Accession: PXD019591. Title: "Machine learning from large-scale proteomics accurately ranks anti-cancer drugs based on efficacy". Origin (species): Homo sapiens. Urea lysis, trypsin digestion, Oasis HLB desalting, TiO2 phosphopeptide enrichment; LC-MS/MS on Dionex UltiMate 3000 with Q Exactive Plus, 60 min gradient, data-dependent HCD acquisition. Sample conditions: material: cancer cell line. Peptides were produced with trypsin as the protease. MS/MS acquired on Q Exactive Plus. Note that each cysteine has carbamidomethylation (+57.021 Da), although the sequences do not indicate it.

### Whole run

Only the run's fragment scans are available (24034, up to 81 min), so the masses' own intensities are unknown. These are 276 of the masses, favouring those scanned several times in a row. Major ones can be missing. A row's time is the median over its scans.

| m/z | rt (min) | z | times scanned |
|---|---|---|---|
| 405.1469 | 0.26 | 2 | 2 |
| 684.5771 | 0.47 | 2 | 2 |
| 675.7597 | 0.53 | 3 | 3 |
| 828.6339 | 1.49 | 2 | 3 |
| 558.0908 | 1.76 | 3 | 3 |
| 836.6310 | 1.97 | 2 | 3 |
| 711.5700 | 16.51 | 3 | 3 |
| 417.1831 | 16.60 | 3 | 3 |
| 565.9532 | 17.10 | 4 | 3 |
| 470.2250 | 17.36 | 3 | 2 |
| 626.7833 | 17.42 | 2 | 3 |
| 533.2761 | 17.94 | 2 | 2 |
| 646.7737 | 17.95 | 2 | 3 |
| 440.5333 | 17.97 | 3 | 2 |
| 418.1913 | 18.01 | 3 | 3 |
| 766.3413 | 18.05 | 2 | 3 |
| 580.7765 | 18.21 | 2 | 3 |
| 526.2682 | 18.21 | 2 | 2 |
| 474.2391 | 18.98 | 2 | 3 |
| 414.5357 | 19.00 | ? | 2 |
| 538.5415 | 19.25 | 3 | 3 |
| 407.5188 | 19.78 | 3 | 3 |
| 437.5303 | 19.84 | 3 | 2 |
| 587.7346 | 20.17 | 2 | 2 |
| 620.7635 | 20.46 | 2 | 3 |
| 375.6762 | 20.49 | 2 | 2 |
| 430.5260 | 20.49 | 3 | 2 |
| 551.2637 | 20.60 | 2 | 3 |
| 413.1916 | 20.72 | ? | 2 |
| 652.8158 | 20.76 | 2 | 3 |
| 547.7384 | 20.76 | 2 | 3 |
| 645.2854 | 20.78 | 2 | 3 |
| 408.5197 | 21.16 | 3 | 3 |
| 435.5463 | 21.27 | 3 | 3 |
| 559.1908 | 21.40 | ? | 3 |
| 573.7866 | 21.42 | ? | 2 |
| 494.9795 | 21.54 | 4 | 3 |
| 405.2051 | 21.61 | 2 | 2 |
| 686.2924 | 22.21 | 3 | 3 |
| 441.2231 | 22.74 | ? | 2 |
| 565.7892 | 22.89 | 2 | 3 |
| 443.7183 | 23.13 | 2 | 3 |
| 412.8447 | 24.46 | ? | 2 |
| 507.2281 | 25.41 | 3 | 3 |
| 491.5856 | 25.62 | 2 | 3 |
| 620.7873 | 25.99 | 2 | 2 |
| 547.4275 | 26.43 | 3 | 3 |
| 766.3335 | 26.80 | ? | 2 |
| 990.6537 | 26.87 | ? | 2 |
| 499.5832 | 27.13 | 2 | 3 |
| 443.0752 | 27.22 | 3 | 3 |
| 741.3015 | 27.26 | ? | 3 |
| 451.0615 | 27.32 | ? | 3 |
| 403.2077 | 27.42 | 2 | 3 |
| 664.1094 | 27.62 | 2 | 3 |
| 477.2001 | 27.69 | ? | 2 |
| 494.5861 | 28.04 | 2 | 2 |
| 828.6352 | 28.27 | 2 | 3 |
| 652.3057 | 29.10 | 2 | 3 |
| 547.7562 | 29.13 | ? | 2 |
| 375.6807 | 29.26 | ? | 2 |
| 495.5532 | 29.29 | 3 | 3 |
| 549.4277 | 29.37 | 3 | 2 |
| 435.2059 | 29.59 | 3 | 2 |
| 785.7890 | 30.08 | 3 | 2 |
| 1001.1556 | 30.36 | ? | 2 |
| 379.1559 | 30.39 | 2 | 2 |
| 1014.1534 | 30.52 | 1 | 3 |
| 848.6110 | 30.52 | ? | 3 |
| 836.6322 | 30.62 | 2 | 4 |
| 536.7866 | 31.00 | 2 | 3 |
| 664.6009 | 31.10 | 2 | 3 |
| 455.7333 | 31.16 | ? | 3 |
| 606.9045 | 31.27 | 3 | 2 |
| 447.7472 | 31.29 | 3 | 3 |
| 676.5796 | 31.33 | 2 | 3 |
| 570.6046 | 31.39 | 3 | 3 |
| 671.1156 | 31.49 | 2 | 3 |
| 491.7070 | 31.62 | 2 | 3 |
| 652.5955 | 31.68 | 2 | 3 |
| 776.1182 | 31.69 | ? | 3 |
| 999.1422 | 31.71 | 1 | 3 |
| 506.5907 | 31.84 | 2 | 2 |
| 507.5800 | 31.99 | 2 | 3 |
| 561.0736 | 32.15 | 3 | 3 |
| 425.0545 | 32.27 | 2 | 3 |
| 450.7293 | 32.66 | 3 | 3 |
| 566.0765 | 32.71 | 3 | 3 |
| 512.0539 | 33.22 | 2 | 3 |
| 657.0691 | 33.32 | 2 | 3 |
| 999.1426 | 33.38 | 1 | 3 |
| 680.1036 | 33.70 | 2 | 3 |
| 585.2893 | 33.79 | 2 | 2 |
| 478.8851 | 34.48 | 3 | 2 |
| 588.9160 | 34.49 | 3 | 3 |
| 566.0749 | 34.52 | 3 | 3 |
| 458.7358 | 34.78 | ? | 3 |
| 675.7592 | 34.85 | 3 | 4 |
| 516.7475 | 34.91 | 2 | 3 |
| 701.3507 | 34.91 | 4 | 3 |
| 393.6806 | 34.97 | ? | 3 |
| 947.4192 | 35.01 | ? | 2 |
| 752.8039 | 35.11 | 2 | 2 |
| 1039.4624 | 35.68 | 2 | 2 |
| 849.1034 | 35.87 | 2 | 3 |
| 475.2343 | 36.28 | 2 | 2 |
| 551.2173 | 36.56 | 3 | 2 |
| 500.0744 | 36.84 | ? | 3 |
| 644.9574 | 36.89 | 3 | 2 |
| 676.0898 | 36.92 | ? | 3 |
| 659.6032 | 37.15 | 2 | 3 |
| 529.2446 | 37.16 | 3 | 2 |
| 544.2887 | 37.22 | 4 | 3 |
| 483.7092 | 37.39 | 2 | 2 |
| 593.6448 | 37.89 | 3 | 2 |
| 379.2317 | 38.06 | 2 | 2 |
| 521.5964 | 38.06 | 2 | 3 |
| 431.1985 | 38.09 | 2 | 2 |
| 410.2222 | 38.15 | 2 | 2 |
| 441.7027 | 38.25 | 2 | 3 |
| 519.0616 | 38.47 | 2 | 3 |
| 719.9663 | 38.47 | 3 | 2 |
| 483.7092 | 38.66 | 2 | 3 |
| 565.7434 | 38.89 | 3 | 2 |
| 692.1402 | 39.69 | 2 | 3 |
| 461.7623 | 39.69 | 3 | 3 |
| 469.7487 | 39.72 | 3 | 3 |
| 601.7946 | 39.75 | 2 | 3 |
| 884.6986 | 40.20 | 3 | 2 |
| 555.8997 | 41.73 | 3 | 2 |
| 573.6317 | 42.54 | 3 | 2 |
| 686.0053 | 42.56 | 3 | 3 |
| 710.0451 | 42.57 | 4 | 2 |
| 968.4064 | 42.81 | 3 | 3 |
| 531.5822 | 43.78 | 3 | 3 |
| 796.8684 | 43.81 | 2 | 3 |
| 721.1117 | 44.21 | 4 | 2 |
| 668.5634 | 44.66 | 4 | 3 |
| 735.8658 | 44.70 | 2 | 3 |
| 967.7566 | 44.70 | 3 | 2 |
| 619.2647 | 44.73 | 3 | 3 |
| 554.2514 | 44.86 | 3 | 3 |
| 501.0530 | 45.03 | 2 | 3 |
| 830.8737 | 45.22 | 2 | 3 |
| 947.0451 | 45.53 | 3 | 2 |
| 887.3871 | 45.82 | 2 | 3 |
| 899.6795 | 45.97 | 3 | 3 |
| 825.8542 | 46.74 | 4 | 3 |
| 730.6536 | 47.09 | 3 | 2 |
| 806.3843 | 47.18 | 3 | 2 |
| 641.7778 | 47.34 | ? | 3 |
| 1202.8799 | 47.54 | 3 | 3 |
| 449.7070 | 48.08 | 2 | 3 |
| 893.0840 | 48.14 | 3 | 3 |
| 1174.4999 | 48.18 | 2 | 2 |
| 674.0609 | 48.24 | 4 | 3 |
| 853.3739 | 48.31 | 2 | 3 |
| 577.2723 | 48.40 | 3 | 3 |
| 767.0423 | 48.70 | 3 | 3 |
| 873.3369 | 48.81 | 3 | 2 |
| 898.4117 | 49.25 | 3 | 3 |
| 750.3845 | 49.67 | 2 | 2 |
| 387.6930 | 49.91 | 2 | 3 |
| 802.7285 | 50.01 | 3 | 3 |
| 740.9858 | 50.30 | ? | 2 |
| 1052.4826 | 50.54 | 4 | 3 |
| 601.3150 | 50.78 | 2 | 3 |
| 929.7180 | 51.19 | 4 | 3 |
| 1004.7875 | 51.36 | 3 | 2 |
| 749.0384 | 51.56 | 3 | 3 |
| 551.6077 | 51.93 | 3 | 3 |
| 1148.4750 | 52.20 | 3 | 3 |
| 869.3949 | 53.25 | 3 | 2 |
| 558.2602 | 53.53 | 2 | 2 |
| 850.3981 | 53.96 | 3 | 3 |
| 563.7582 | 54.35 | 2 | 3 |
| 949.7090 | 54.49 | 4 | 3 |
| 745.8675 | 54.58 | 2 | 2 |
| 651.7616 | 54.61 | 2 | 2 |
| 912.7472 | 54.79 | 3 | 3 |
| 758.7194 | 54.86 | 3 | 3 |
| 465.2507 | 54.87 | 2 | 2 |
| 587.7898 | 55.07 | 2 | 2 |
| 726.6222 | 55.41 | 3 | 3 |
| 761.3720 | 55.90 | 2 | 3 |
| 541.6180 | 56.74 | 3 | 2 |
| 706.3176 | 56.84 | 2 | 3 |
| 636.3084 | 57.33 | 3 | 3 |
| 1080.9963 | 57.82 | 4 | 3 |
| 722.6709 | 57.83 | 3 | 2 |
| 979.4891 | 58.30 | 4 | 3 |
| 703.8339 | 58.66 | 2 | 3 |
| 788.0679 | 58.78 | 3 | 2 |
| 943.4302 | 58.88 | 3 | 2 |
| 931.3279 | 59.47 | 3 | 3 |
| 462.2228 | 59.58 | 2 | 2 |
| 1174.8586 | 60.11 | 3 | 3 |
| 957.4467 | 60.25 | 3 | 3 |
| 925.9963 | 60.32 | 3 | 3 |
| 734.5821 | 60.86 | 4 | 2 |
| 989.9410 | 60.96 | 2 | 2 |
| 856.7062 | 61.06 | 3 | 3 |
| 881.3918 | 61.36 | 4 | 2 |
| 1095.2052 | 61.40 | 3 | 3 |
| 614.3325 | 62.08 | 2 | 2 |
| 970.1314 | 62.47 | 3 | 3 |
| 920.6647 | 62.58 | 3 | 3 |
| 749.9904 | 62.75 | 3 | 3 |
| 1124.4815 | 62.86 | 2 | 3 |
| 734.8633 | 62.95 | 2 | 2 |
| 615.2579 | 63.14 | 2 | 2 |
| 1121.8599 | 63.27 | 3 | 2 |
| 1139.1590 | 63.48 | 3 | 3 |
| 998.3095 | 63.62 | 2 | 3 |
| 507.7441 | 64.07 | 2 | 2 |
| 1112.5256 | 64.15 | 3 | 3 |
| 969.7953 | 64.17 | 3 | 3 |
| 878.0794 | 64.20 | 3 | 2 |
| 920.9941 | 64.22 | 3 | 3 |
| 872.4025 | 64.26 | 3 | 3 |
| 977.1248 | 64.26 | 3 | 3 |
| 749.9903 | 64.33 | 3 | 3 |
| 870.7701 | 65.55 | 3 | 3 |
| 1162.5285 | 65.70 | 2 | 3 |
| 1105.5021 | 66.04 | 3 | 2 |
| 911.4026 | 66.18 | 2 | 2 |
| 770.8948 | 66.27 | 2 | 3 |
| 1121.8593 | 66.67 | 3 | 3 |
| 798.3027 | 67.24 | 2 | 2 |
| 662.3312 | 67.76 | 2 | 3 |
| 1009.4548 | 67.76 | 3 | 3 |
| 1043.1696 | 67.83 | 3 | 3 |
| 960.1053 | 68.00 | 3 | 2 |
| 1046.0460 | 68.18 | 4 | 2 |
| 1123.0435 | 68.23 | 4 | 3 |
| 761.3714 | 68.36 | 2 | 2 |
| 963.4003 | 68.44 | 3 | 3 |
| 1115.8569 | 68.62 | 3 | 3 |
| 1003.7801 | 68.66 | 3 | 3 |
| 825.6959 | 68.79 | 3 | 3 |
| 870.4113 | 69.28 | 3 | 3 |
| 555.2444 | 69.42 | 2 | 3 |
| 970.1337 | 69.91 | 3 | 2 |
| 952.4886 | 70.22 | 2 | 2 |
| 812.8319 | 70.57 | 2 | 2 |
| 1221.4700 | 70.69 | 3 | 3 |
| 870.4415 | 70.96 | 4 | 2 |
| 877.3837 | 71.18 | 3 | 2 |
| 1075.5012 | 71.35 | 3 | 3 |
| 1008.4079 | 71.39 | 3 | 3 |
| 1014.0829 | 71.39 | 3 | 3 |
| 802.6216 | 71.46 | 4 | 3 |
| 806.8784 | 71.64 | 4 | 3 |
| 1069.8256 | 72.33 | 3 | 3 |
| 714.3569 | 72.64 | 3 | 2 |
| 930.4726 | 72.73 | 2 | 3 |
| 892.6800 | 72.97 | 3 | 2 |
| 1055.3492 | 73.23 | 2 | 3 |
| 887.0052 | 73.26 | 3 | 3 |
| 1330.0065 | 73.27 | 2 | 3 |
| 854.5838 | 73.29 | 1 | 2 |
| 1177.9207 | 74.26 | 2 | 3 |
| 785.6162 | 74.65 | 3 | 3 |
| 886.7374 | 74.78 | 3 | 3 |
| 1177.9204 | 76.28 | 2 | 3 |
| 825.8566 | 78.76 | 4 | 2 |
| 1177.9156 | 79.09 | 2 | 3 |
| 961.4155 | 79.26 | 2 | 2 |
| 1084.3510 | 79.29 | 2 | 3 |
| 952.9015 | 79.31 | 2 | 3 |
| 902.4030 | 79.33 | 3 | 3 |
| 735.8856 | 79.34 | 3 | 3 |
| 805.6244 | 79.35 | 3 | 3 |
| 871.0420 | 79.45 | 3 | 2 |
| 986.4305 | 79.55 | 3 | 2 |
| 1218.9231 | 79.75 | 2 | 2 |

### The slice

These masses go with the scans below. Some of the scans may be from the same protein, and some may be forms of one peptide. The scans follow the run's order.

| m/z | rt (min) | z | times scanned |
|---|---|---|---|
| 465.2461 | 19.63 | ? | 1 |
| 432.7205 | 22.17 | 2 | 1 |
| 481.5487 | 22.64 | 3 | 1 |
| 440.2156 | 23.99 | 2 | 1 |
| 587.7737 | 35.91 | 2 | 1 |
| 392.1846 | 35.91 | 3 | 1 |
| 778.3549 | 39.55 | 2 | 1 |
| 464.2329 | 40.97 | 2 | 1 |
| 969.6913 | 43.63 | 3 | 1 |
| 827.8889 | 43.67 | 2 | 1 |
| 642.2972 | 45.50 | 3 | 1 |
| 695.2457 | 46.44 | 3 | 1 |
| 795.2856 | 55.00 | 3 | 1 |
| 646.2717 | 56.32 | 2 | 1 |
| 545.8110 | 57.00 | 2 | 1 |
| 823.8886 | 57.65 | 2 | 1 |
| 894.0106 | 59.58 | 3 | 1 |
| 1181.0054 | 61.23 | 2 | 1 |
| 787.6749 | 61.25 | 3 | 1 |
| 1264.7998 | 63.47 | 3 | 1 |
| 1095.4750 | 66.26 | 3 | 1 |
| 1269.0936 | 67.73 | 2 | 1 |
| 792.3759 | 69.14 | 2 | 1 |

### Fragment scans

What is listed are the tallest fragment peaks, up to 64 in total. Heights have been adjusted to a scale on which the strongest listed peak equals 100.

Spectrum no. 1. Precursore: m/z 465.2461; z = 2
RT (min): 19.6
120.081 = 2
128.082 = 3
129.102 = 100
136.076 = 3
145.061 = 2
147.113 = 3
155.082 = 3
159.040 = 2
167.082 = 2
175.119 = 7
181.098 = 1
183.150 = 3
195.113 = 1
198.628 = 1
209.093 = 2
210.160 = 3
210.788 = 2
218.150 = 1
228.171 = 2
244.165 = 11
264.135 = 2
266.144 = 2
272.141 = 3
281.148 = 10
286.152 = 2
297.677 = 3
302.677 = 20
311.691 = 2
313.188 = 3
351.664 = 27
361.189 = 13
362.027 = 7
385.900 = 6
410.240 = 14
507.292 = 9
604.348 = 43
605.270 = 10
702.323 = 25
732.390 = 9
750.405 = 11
Explained peaks: 147.113 is y1; 244.165 is y2; 605.270 is y5; 702.323 is y6; 351.664 is y6^2; 228.171 is b2; 129.102 is y1-18; 313.188 is y3-98; 410.240 is y4-98; 507.292 is y5-98; 604.348 is y6-98; 302.677 is y6-98^2; 210.160 is b2-18; 195.113 is int. PP
Sequences that fit:
  KVPPPS(ph)PK 99%
From: ATPase family AAA domain-containing protein 5 (ATAD5, Q96QE3)

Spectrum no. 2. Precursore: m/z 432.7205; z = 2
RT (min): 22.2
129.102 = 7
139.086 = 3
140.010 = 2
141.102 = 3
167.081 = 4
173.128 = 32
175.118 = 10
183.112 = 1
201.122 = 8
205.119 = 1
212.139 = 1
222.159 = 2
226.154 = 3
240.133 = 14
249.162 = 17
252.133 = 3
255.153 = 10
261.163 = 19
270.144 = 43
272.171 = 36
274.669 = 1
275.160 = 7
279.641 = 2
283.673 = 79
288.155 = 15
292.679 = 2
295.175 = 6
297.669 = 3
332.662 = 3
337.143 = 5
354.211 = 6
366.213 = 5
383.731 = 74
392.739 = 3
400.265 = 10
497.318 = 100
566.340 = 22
Explained peaks: 175.118 is y1; 272.171 is y2; 400.265 is y3; 497.318 is y4; 249.162 is y4^2; 332.662 is y5^2; 201.122 is b2; 566.340 is y5-98; 283.673 is y5-98^2; 183.112 is b2-18; 270.144 is b3-98; 173.128 is a2; 383.731 is p-98^2; 226.154 is int. PK
Sequences that fit:
  SLS(ph)PKPR 99%
From: Serine/threonine-protein kinase PRP4 homolog (PRP4K, Q13523)

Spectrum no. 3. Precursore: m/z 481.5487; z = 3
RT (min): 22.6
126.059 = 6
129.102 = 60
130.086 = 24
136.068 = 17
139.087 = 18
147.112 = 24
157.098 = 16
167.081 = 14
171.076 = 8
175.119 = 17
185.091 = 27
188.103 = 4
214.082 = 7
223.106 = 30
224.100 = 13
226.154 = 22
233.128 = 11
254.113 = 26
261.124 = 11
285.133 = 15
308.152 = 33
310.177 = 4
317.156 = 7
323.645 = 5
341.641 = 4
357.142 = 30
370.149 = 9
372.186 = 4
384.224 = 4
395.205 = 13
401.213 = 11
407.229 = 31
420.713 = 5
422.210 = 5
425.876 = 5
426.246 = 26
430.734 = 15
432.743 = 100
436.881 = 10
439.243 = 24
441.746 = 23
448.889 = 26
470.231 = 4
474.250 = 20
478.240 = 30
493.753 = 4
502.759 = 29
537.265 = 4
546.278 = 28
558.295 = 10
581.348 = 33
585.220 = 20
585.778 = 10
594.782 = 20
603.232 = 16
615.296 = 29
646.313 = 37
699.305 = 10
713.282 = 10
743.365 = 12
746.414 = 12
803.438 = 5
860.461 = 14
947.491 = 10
Explained peaks: 147.112 is y1; 310.177 is y2; 407.229 is y3; 746.414 is y7; 803.438 is y8; 860.461 is y9; 430.734 is y9^2; 947.491 is y10; 474.250 is y10^2; 502.759 is y11^2; 546.278 is y12^2; 129.102 is y1-18; 130.086 is y1-17; 493.753 is y11-18^2; 537.265 is y12-18^2; 167.081 is b2-98; 254.113 is b3-98; 713.282 is b10-98; 448.889 is p-98^3
Sequences that fit:
  S(ph)PSSGSGGGGPKPYK 90%
  SPS(ph)SGSGGGGPKPYK 5%
From: Zinc finger protein 777 (ZNF777, Q9ULD5)

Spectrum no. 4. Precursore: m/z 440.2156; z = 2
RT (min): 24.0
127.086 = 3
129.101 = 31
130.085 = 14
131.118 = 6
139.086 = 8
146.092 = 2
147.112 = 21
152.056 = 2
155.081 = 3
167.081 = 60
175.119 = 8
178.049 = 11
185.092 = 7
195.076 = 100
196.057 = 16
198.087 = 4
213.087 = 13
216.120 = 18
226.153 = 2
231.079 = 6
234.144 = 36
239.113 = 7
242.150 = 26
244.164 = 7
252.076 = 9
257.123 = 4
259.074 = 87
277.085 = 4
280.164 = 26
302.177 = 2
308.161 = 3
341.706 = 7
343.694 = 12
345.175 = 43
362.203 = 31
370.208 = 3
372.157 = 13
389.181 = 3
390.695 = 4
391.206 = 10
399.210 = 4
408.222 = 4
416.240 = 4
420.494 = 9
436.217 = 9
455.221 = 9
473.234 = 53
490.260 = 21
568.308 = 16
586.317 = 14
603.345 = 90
Explained peaks: 147.112 is y1; 234.144 is y2; 362.203 is y3; 490.260 is y4; 603.345 is y5; 302.177 is y5^2; 277.085 is b2; 129.101 is y1-18; 130.085 is y1-17; 345.175 is y3-17; 473.234 is y4-17; 586.317 is y5-17; 213.087 is b2-64; 259.074 is b2-18; 372.157 is b3-18; 242.150 is int. LQ; 257.123 is int. QQ; 370.208 is int. LQQ; 389.181 is int. M(ox)LQ
Sequences that fit:
  EM(ox)LQQSK 99%
From: Heat shock protein HSP 90-beta (HSP90AB1, P08238) (or a close relative)

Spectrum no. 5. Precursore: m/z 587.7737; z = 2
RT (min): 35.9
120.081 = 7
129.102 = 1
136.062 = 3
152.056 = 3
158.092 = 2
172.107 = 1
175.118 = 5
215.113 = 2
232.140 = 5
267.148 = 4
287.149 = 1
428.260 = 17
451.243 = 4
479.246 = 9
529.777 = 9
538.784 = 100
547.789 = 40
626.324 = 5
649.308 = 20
Explained peaks: 175.118 is y1; 232.140 is y2; 428.260 is y4; 451.243 is b3; 158.092 is y1-17; 215.113 is y2-17; 626.324 is y6-98; 649.308 is b5-98; 267.148 is a2; 538.784 is p-98^2; 120.081 is imm F
Sequences that fit:
  FFRES(ph)PVGR 99%
From: Periphilin-1 (PPHLN1, Q8NEY8)

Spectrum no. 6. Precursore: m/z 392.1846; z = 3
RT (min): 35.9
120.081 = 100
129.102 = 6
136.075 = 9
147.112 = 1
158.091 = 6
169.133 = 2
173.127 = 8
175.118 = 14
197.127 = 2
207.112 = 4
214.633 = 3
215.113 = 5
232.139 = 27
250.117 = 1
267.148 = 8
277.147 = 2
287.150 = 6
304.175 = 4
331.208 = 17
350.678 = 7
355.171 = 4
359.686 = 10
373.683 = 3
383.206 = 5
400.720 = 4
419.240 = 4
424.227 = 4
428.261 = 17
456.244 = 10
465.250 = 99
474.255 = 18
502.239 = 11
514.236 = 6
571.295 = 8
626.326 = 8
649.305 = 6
The same neutral mass as scan 5, at another charge and at about the same time. Recurring here: that scan's y1, y2 and y4.
Explained peaks: 175.118 is y1; 232.139 is y2; 331.208 is y3; 428.261 is y4; 214.633 is y4^2; 514.236 is y8^2; 158.091 is y1-17; 215.113 is y2-17; 626.326 is y6-98; 465.250 is y8-98^2; 649.305 is b5-98; 373.683 is b6-98^2; 267.148 is a2; 169.133 is int. PV-28; 197.127 is int. PV; 304.175 is int. FR; 120.081 is imm F
Sequences that fit:
  FFRES(ph)PVGR 99%
From: Periphilin-1 (PPHLN1, Q8NEY8)

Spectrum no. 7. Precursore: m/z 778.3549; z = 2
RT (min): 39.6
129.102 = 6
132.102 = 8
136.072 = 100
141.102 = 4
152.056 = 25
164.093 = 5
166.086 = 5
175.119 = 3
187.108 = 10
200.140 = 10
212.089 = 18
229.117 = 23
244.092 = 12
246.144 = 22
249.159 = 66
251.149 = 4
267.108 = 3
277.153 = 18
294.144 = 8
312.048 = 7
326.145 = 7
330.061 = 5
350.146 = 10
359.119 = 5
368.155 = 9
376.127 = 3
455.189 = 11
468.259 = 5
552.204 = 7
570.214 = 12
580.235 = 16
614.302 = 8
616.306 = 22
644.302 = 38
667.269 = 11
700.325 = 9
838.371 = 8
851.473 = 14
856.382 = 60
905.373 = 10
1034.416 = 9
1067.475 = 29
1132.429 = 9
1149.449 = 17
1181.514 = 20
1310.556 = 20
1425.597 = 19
Explained peaks: 132.102 is y1; 246.144 is y2; 700.325 is y6; 277.153 is b2; 644.302 is b5; 856.382 is b7; 1067.475 is b9; 1181.514 is b10; 1310.556 is b11; 229.117 is y2-17; 838.371 is b7-18; 249.159 is a2; 616.306 is a5; 244.092 is int. NE; 267.108 is int. EH; 326.145 is int. PNN; 350.146 is int. HPD; 368.155 is int. TEH; 455.189 is int. PNNE; 667.269 is int. PDPNNE
Sequences that fit:
  YLTEHPDPNNENI 99%
From: Pre-mRNA-processing-splicing factor 8 (PRPF8, Q6P2Q9)

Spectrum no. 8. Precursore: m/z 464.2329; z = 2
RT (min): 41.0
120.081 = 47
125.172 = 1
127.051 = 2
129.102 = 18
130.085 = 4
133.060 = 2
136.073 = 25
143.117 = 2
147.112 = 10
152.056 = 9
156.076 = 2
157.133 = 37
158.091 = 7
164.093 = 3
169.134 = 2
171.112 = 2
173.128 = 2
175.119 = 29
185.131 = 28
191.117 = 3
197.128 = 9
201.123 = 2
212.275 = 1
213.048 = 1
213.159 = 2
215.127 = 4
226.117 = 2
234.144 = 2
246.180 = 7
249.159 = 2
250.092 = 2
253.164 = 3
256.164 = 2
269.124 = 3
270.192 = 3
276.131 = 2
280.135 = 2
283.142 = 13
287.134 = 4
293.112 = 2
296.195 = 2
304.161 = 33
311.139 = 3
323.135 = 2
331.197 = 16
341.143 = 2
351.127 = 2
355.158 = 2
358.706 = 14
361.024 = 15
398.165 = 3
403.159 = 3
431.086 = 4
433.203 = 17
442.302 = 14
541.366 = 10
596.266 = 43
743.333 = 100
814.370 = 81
Explained peaks: 175.119 is y1; 304.161 is y2; 433.203 is y3; 596.266 is y4; 743.333 is y5; 814.370 is y6; 185.131 is b2; 158.091 is y1-17; 287.134 is y2-17; 157.133 is a2; 283.142 is int. FY-28; 293.112 is int. YE; 311.139 is int. FY; 120.081 is imm F
Sequences that fit:
  IAFYEER 99%
From: Chromobox protein homolog 3 (CBX3, Q13185) (or a close relative)

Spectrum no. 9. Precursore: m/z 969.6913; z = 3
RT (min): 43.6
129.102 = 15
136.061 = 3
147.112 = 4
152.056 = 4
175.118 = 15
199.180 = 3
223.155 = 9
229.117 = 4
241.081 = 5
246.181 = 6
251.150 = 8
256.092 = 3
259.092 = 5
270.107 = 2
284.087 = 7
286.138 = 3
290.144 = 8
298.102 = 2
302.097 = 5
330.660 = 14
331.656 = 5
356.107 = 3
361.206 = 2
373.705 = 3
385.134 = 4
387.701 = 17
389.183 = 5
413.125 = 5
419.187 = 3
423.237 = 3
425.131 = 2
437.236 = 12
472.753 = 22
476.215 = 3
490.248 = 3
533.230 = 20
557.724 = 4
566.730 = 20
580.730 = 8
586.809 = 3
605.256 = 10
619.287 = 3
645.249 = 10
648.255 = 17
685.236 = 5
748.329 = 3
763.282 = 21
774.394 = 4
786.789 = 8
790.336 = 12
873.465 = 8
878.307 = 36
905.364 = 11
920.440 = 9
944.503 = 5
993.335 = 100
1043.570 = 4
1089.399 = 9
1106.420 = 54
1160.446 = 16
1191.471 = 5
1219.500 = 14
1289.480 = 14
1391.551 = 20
Explained peaks: 175.118 is y1; 290.144 is y2; 419.187 is y3; 533.230 is y4; 648.255 is y5; 763.282 is y6; 878.307 is y7; 993.335 is y8; 1106.420 is y9; 1219.500 is y10; 1391.551 is y12; 389.183 is b3; 476.215 is b4; 605.256 is b5; 790.336 is b8; 905.364 is b9; 645.249 is b6-17; 1160.446 is b12-98; 580.730 is b12-98^2; 1289.480 is b13-98; 685.236 is b13-18^2; 229.117 is int. DL; 241.081 is int. EE-18; 259.092 is int. EE; 286.138 is int. GDL; 302.097 is int. ADD
Sequences that fit:
  KMESEGGADDS(ph)AEEGDLLDDDDNEDR 99%
From: Heterogeneous nuclear ribonucleoproteins C1/C2 (HNRNPC, P07910)

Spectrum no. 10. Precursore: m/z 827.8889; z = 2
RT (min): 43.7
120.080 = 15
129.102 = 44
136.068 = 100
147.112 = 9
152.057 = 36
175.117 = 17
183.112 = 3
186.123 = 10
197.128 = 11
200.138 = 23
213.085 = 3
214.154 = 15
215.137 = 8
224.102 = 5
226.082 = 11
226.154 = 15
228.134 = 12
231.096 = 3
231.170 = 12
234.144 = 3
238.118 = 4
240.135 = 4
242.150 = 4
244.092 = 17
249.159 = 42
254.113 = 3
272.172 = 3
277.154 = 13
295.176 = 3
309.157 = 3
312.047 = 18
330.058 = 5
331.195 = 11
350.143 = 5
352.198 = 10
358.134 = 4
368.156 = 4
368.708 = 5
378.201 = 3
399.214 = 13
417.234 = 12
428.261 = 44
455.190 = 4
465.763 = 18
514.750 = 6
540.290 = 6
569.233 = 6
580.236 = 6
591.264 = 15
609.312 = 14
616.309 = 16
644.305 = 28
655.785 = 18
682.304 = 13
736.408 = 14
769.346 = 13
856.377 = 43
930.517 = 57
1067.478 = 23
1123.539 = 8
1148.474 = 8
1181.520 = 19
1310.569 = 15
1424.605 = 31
Against scan 7, this peptide measures about 99.07 Da heavier. Recurring here: that scan's b2, b5, b7, b9, b10 and b11. Moved by the same mass: that scan's y1 to 231.170 (y2 here).
Explained peaks: 231.170 is y2; 277.154 is b2; 378.201 is b3; 644.305 is b5; 856.377 is b7; 1067.478 is b9; 1181.520 is b10; 591.264 is b10^2; 1310.569 is b11; 655.785 is b11^2; 1424.605 is b12; 769.346 is b13^2; 249.159 is a2; 616.309 is a5; 350.143 is int. HPD; 358.134 is int. NNE; 368.156 is int. TEH; 455.190 is int. PNNE; 569.233 is int. PNNEN
Sequences that fit:
  YLTEHPDPNNENIV 99%
From: Pre-mRNA-processing-splicing factor 8 (PRPF8, Q6P2Q9)

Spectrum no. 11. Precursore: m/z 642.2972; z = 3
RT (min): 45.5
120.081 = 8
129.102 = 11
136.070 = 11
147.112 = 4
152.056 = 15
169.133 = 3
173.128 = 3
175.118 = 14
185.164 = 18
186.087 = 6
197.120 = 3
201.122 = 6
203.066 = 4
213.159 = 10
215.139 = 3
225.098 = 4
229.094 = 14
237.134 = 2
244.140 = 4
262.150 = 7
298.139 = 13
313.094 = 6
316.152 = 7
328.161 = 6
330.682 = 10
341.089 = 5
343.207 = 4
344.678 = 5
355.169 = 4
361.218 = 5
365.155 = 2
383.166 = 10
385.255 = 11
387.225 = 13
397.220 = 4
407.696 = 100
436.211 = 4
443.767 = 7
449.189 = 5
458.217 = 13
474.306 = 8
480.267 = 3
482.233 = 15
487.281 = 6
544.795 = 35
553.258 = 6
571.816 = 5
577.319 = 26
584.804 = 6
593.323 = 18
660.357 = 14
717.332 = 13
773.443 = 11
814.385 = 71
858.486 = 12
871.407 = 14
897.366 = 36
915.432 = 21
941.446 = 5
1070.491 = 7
Explained peaks: 175.118 is y1; 262.150 is y2; 361.218 is y3; 474.306 is y4; 717.332 is y5; 814.385 is y6; 407.696 is y6^2; 915.432 is y7; 458.217 is y7^2; 383.166 is b4; 482.233 is b5; 897.366 is b9; 449.189 is b9^2; 244.140 is y2-18; 343.207 is y3-18; 365.155 is b4-18; 355.169 is a4; 185.164 is int. LV-28; 213.159 is int. LV; 215.139 is int. IT; 225.098 is int. SH; 237.134 is int. HV; 313.094 is int. PY(ph)-28; 341.089 is int. PY(ph)
Sequences that fit:
  SASHVADNDITPY(ph)LVSR 99%
From: Serine/threonine-protein kinase PRP4 homolog (PRP4K, Q13523)

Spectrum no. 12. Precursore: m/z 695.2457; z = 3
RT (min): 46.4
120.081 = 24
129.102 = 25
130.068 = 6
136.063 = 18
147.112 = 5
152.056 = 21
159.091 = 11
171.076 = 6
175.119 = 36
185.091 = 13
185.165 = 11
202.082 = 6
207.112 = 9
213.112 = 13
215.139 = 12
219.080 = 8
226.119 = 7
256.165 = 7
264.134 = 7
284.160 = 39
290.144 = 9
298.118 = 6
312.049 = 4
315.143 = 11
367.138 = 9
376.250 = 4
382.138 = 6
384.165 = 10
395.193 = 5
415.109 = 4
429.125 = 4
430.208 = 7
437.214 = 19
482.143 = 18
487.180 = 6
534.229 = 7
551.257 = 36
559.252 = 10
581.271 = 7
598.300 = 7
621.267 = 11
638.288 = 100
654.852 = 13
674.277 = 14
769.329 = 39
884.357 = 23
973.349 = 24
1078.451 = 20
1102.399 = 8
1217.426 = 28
Explained peaks: 175.119 is y1; 290.144 is y2; 437.214 is y3; 551.257 is y4; 638.288 is y5; 769.329 is y6; 884.357 is y7; 430.208 is b3; 559.252 is b4; 674.277 is b5; 534.229 is y4-17; 621.267 is y5-17; 226.119 is b2-18; 973.349 is b8-98; 487.180 is b8-98^2; 1102.399 is b9-98; 1217.426 is b10-98; 202.082 is int. SN; 219.080 is int. MS; 120.081 is imm F; 159.091 is imm W
Sequences that fit:
  KDWEDDS(ph)DEDMSNFDR 99%
From: Prostaglandin E synthase 3 (PTGES3, Q15185)

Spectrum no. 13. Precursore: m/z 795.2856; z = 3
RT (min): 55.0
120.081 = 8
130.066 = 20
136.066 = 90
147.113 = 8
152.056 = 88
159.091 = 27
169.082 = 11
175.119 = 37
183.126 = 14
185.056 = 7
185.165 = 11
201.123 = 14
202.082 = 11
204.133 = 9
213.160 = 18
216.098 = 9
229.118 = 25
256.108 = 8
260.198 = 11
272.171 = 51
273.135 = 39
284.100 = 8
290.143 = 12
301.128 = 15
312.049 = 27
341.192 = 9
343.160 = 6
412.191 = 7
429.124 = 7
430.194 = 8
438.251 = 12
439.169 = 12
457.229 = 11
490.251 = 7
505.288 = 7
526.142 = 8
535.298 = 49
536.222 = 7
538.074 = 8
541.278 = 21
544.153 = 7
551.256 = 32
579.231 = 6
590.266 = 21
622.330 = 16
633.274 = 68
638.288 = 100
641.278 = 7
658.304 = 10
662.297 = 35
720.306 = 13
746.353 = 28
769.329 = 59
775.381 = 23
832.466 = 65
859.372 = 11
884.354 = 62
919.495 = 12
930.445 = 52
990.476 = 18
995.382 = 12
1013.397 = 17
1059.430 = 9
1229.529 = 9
Relative to scan 12, this peptide measures about 300.12 Da heavier. The peaks in common include that scan's y1, y2, y4, y5, y6 and y7. Moved by the same mass: scan 12's b4 to 859.372 (b6 here).
Explained peaks: 175.119 is y1; 290.143 is y2; 551.256 is y4; 638.288 is y5; 769.329 is y6; 884.354 is y7; 1013.397 is y8; 301.128 is b2; 859.372 is b6; 430.194 is b6^2; 995.382 is y8-18; 284.100 is b2-17; 273.135 is a2; 120.081 is imm F; 159.091 is imm W
Sequences that fit:
  NWKDWEDDS(ph)DEDMSNFDR 99%
From: Prostaglandin E synthase 3 (PTGES3, Q15185)

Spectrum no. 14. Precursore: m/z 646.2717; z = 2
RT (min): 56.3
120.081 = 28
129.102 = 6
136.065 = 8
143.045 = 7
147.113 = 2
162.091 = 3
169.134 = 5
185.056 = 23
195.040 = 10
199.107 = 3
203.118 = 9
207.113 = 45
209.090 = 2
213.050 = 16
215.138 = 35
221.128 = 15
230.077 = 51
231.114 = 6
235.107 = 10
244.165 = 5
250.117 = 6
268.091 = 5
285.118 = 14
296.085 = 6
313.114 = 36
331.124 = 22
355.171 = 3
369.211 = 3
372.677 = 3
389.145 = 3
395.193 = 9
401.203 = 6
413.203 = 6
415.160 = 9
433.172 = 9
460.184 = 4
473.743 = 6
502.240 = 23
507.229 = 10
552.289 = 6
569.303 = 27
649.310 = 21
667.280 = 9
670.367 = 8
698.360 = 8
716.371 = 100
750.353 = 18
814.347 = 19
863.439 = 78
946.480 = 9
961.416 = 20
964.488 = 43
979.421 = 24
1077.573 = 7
Explained peaks: 215.138 is y2; 667.280 is y5; 814.347 is y6; 961.416 is y7; 230.077 is b2; 331.124 is b3; 413.203 is y4-98; 569.303 is y5-98; 716.371 is y6-98; 863.439 is y7-98; 964.488 is y8-98; 213.050 is b2-17; 313.114 is b3-18; 460.184 is b4-18; 979.421 is b8-98; 552.289 is int. TFFR; 120.081 is imm F
Sequences that fit:
  DNTFFRES(ph)PV 99%
From: Periphilin-1 (PPHLN1, Q8NEY8)

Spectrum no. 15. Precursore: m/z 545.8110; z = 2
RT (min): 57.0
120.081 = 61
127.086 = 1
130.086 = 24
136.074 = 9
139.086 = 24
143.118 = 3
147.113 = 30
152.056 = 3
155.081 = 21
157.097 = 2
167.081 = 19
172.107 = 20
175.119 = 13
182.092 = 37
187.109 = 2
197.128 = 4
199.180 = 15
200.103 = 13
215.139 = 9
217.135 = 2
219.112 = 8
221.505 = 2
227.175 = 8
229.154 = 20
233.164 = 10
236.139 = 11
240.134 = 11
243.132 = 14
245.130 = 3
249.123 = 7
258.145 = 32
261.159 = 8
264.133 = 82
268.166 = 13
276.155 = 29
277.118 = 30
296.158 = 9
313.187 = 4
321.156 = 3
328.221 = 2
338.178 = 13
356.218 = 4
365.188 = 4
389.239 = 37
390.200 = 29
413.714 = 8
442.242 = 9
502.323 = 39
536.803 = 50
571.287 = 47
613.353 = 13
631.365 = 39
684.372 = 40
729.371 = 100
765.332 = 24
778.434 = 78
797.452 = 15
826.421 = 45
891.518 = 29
Explained peaks: 147.113 is y1; 276.155 is y2; 389.239 is y3; 502.323 is y4; 631.365 is y5; 778.434 is y6; 891.518 is y7; 200.103 is b2; 313.187 is b3; 130.086 is y1-17; 258.145 is y2-18; 613.353 is y5-18; 182.092 is b2-18; 296.158 is b3-17; 442.242 is b4-18; 571.287 is b5-18; 684.372 is b6-18; 797.452 is b7-18; 172.107 is a2; 536.803 is p-18^2; 199.180 is int. IL-28; 215.139 is int. EI-28; 227.175 is int. IL; 233.164 is int. IF-28; 243.132 is int. EI; 249.123 is int. FE-28; 261.159 is int. IF; 277.118 is int. FE; 356.218 is int. EIL; 390.200 is int. IFE; 120.081 is imm F
Sequences that fit:
  QAIFEILEK 99%
From: Bifunctional phosphoribosylaminoimidazole carboxylase/phosphoribosylaminoimidazole succinocarboxamide synthetase (PAICS, P22234)

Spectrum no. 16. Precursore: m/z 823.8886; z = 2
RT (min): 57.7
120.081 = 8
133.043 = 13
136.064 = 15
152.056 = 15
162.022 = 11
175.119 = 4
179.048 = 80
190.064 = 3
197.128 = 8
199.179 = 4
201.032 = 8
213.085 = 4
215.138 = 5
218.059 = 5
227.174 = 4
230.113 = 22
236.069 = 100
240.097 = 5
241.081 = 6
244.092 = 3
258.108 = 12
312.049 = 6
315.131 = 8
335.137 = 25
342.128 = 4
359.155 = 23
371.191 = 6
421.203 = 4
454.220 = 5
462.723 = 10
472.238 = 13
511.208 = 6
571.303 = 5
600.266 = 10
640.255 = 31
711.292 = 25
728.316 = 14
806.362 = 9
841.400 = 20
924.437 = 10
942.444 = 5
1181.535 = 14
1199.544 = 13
Explained peaks: 179.048 is y1; 236.069 is y2; 335.137 is y3; 806.362 is y7; 728.316 is b7; 841.400 is b8; 942.444 is b9; 1199.544 is b11; 218.059 is y2-18; 511.208 is b5-17; 640.255 is b6-17; 711.292 is b7-17; 924.437 is b9-18; 1181.535 is b11-18; 197.128 is int. IT-18; 215.138 is int. IT; 230.113 is int. TQ; 240.097 is int. QE-18; 244.092 is int. NE; 258.108 is int. QE; 315.131 is int. NEA; 359.155 is int. TQE; 371.191 is int. QEI; 472.238 is int. ITQE; 133.043 is imm C(cam)
Sequences that fit:
  QLGDNEAITQEIVGC 99%
From: Vacuolar protein sorting-associated protein VTA1 homolog (VTA1, Q9NP79)

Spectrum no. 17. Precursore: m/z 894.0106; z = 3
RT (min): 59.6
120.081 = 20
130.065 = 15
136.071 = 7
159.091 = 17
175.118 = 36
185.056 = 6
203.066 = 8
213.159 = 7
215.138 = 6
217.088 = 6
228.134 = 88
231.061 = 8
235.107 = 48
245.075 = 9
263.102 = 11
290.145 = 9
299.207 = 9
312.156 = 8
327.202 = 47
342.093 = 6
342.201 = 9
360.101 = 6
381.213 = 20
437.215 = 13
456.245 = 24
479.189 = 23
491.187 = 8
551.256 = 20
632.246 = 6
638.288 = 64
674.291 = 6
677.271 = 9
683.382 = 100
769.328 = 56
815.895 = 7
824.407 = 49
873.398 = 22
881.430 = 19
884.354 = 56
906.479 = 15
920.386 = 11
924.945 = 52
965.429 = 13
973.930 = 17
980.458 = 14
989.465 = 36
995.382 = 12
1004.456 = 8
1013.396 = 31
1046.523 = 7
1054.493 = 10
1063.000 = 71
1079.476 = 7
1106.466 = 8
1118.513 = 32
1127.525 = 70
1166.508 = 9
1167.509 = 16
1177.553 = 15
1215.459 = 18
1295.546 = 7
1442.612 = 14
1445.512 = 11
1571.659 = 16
Compared with scan 13, this peptide measures about 296.17 Da heavier. Recurring here: that scan's y1, y2, y4, y5, y6, y7 and y8.
Explained peaks: 175.118 is y1; 290.145 is y2; 437.215 is y3; 551.256 is y4; 638.288 is y5; 769.328 is y6; 884.354 is y7; 1013.396 is y8; 1215.459 is y10; 1445.512 is y12; 263.102 is b2; 491.187 is b4; 677.271 is b5; 920.386 is b7; 1106.466 is b8; 995.382 is y8-18; 235.107 is a2; 342.093 is int. EDD-18; 360.101 is int. EDD; 120.081 is imm F; 159.091 is imm W
Sequences that fit:
  DFNNWKDWEDDSDEDMSNFDR 99%
From: Prostaglandin E synthase 3 (PTGES3, Q15185)

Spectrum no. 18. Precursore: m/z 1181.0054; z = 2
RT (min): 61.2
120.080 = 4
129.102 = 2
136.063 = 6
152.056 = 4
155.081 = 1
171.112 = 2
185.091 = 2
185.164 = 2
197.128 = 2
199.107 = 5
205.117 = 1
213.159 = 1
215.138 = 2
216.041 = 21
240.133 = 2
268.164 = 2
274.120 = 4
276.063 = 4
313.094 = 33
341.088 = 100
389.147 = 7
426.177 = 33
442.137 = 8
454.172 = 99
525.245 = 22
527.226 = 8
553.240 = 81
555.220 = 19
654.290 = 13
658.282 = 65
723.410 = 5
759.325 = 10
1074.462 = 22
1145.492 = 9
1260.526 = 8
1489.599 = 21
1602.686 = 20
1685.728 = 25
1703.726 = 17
Explained peaks: 205.117 is y2; 658.282 is y5; 759.325 is y6; 274.120 is b2; 389.147 is b3; 1074.462 is b10; 1145.492 is b11; 1260.526 is b12; 1489.599 is b14; 1602.686 is b15; 1703.726 is b16; 1685.728 is b16-18; 442.137 is int. TPY(ph); 454.172 is int. PY(ph)L; 553.240 is int. PY(ph)LV; 555.220 is int. ITPY(ph); 120.080 is imm F; 216.041 is imm Y(ph)
Sequences that fit:
  LCDFGSASHVADNDITPY(ph)LVS 90%
From: Serine/threonine-protein kinase PRP4 homolog (PRP4K, Q13523)

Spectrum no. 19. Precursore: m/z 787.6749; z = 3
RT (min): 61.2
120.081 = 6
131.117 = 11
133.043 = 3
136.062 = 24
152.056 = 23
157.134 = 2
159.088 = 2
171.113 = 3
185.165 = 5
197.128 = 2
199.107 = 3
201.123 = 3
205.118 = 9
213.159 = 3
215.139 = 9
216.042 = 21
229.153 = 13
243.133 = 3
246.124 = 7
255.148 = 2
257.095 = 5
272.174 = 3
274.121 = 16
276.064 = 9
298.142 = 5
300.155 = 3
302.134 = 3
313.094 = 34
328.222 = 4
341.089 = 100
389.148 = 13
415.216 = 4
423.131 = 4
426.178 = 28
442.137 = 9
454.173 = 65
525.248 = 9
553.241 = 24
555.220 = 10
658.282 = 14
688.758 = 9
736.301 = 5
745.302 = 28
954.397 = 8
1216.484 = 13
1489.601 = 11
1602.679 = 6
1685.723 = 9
The same neutral mass as scan 18, in a different charge state and at about the same time. Shared peaks include that scan's b2, b3, b14, b15, y2 and y5.
Explained peaks: 205.118 is y2; 658.282 is y5; 274.121 is b2; 389.148 is b3; 1489.601 is b14; 745.302 is b14^2; 1602.679 is b15; 736.301 is b14-18^2; 1685.723 is b16-18; 246.124 is a2; 423.131 is int. CDF; 442.137 is int. TPY(ph); 454.173 is int. PY(ph)L; 553.241 is int. PY(ph)LV; 555.220 is int. ITPY(ph); 120.081 is imm F; 133.043 is imm C(cam); 216.042 is imm Y(ph)
Sequences that fit:
  LCDFGSASHVADNDITPY(ph)LVS 80%
  LCDFGSASHVADNDIT(ph)PYLVS 10%
From: Serine/threonine-protein kinase PRP4 homolog (PRP4K, Q13523)

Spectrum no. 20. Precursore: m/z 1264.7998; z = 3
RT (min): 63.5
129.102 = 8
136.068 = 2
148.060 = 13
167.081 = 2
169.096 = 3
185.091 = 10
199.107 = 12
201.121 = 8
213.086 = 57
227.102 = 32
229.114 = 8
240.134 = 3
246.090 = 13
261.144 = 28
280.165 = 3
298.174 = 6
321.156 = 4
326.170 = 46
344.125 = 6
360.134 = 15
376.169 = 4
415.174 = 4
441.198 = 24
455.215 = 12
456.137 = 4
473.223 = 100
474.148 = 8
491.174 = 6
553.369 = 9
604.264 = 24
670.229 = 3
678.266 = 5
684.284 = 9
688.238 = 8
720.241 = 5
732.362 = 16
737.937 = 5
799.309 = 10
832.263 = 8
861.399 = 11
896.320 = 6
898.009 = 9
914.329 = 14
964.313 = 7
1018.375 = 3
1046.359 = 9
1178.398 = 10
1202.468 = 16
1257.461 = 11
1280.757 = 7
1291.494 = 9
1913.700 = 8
Explained peaks: 148.060 is y1; 261.144 is y2; 376.169 is y3; 473.223 is y4; 604.264 is y5; 732.362 is y6; 861.399 is y7; 246.090 is b2; 360.134 is b3; 491.174 is b4; 720.241 is b7; 964.313 is b9; 1178.398 is b11; 1291.494 is b12; 455.215 is y4-18; 1202.468 is y22-98^2; 474.148 is b4-17; 832.263 is b8-17; 1046.359 is b10-17; 185.091 is int. PD-28; 199.107 is int. PE-28; 213.086 is int. PD; 227.102 is int. PE; 326.170 is int. DLP; 344.125 is int. MPD; 441.198 is int. PEVD
Sequences that fit:
  MNNMGGDEDVDLPEVDGADDDSQDS(ph)DDEKMPDLE 60%
  MNNMGGDEDVDLPEVDGADDDS(ph)QDSDDEKMPDLE 25%
From: Prostaglandin E synthase 3 (PTGES3, Q15185)

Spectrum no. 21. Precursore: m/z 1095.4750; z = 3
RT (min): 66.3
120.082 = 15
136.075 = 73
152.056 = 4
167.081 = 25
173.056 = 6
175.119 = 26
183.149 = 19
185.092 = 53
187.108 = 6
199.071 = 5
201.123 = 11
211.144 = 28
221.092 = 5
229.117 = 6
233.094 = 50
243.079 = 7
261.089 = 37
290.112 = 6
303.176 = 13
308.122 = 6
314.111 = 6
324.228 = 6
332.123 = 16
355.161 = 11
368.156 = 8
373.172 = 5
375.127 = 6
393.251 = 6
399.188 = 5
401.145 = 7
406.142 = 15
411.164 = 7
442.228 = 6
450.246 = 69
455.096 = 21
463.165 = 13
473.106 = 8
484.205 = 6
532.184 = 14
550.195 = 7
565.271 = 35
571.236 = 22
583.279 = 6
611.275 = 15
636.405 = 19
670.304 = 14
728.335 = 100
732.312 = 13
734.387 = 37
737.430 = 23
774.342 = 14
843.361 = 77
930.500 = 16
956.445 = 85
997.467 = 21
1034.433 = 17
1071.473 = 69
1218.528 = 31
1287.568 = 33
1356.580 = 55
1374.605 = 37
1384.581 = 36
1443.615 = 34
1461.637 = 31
Explained peaks: 175.119 is y1; 303.176 is y2; 450.246 is y3; 565.271 is y4; 728.335 is y5; 843.361 is y6; 956.445 is y7; 1071.473 is y8; 261.089 is b2; 1287.568 is y10-98; 1374.605 is y11-98; 1461.637 is y12-98; 243.079 is b2-18; 406.142 is b3-18; 463.165 is b4-18; 550.195 is b5-18; 1384.581 is b13-18; 233.094 is a2; 167.081 is int. PS-18; 183.149 is int. PL-28; 185.092 is int. PS; 187.108 is int. SV; 201.123 is int. VT; 211.144 is int. PL; 221.092 is int. YG; 229.117 is int. DL; 290.112 is int. YGS-18; 308.122 is int. YGS; 324.228 is int. PLL; 368.156 is int. TEH; 120.082 is imm F; 136.075 is imm Y
Sequences that fit:
  EMYGSVTEHPSPSPLLSSS(ph)FDLDYDFQR 85%
  EMYGSVTEHPSPSPLLSS(ph)SFDLDYDFQR 10%
From: Heterogeneous nuclear ribonucleoproteins C1/C2 (HNRNPC, P07910)

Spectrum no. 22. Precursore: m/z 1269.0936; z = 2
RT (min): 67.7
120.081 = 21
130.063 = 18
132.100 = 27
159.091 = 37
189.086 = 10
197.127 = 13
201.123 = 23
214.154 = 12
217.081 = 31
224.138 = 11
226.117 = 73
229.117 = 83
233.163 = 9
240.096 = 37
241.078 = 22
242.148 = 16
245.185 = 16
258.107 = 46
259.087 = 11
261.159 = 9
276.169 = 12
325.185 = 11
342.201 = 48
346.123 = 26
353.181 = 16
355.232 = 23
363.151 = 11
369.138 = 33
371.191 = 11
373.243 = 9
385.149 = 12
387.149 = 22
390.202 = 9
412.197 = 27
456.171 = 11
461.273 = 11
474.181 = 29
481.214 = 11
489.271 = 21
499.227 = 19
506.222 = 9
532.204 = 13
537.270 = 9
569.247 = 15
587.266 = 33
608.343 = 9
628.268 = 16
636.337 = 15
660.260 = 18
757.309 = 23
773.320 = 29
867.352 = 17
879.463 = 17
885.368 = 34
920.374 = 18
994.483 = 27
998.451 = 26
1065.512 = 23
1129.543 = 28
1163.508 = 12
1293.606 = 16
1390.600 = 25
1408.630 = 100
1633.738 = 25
Explained peaks: 132.100 is y1; 245.185 is y2; 373.243 is y3; 1129.543 is y9; 229.117 is b2; 342.201 is b3; 489.271 is b4; 636.337 is b5; 879.463 is b7; 994.483 is b8; 1065.512 is b9; 1293.606 is b11; 1408.630 is b12; 1633.738 is b14; 355.232 is y3-18; 201.123 is a2; 461.273 is a4; 608.343 is a5; 346.123 is int. SEE; 353.181 is int. EQL-18; 369.138 is int. EEQ-18; 371.191 is int. EQL; 387.149 is int. EEQ; 390.202 is int. ELF; 412.197 is int. PQW; 474.181 is int. SEEQ; 499.227 is int. PQWS; 506.222 is int. FKDD; 532.204 is int. WSEE; 537.270 is int. ELFF; 628.268 is int. PQWSE; 757.309 is int. PQWSEE; 120.081 is imm F; 159.091 is imm W
Sequences that fit:
  VELFFKDDANNDPQWSEEQLI 99%
From: Bifunctional phosphoribosylaminoimidazole carboxylase/phosphoribosylaminoimidazole succinocarboxamide synthetase (PAICS, P22234)

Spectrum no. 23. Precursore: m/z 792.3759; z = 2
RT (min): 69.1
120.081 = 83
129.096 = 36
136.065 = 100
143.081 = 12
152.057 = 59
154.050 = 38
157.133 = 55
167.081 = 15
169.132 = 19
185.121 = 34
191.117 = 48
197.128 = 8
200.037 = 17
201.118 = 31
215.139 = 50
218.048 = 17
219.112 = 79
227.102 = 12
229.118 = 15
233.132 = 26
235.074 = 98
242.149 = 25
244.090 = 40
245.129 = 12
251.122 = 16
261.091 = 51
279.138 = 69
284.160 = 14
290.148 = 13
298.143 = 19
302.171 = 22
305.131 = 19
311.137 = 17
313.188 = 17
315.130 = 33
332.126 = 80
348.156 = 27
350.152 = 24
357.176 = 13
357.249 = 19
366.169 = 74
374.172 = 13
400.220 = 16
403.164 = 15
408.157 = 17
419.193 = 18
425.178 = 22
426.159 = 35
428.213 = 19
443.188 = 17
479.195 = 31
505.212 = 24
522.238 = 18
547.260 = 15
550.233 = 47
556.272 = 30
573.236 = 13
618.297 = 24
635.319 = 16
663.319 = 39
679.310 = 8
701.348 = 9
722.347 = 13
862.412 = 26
Explained peaks: 279.138 is y2; 366.169 is y3; 722.347 is y7; 219.112 is b2; 350.152 is b3; 479.195 is b4; 550.233 is b5; 663.319 is b6; 862.412 is b8; 215.139 is y2-64; 302.171 is y3-64; 348.156 is y3-18; 191.117 is a2; 522.238 is a5; 635.319 is a6; 244.090 is int. GAD; 313.188 is int. ALQ; 315.130 is int. AGAD; 332.126 is int. MEA; 357.176 is int. GADI; 408.157 is int. FME; 120.081 is imm F
Sequences that fit:
  AFMEALQAGADISM(ox)I 99%
From: Heat shock protein HSP 90-beta (HSP90AB1, P08238) (or a close relative)

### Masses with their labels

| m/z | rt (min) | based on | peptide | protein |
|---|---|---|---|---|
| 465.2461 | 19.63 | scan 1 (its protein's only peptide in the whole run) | KVPPPS(ph)PK | ATAD5 (rests on one peptide) |
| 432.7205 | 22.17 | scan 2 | SLS(ph)PKPR | PRP4K |
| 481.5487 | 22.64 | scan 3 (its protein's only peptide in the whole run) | S(ph)PSSGSGGGGPKPYK (site uncertain) | ZNF777 (rests on one peptide) |
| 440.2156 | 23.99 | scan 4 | EM(ox)LQQSK | HSP90AB1 (or a close relative) |
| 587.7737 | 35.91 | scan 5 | FFRES(ph)PVGR | PPHLN1 |
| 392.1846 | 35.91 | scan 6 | FFRES(ph)PVGR | PPHLN1 |
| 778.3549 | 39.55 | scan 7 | YLTEHPDPNNENI | PRPF8 |
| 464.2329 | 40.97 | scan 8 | IAFYEER | CBX3 (or a close relative) |
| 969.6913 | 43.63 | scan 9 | KMESEGGADDS(ph)AEEGDLLDDDDNEDR | HNRNPC |
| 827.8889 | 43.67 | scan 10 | YLTEHPDPNNENIV | PRPF8 |
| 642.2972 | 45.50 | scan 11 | SASHVADNDITPY(ph)LVSR | PRP4K |
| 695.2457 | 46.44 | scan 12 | KDWEDDS(ph)DEDMSNFDR | PTGES3 |
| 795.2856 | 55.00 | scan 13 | NWKDWEDDS(ph)DEDMSNFDR | PTGES3 |
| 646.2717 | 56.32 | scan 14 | DNTFFRES(ph)PV | PPHLN1 |
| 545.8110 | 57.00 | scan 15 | QAIFEILEK | PAICS |
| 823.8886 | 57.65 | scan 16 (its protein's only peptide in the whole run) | QLGDNEAITQEIVGC | VTA1 (rests on one peptide) |
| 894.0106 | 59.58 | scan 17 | DFNNWKDWEDDSDEDMSNFDR | PTGES3 |
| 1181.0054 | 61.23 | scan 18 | LCDFGSASHVADNDITPY(ph)LVS | PRP4K |
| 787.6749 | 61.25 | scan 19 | LCDFGSASHVADNDITPY(ph)LVS (site uncertain) | PRP4K |
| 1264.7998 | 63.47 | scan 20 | MNNMGGDEDVDLPEVDGADDDSQDS(ph)DDEKMPDLE (site uncertain) | PTGES3 |
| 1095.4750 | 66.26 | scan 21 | EMYGSVTEHPSPSPLLSSS(ph)FDLDYDFQR (site uncertain) | HNRNPC |
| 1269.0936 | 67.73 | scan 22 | VELFFKDDANNDPQWSEEQLI | PAICS |
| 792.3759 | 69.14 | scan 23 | AFMEALQAGADISM(ox)I | HSP90AB1 (or a close relative) |

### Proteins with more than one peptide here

- Scans 2, 11, 18 and 19: 3 peptides of Serine/threonine-protein kinase PRP4 homolog (PRP4K, Q13523). These scans cover residues 354-360 and 832-853 of its 1007 residues.
- Scans 4 and 23: 2 peptides of Heat shock protein HSP 90-beta (HSP90AB1, P08238). These scans cover residues 112-126 and 393-399 of its 724 residues. Each could also come from a close relative.
- Scans 5, 6 and 14: 2 peptides of Periphilin-1 (PPHLN1, Q8NEY8). These scans cover residues 126-137 of its 458 residues.
- Scans 7 and 10: 2 peptides of Pre-mRNA-processing-splicing factor 8 (PRPF8, Q6P2Q9). These scans cover residues 1113-1126 of its 2335 residues.
- Scans 9 and 21: 2 peptides of Heterogeneous nuclear ribonucleoproteins C1/C2 (HNRNPC, P07910). These scans cover residues 103-130 and 250-275 of its 306 residues.
- Scans 12, 13, 17 and 20: 4 peptides of Prostaglandin E synthase 3 (PTGES3, Q15185). These scans cover residues 102-122 and 127-160 of its 160 residues.
- Scans 15 and 22: 2 peptides of Bifunctional phosphoribosylaminoimidazole carboxylase/phosphoribosylaminoimidazole succinocarboxamide synthetase (PAICS, P22234). These scans cover residues 126-146 and 170-178 of its 425 residues.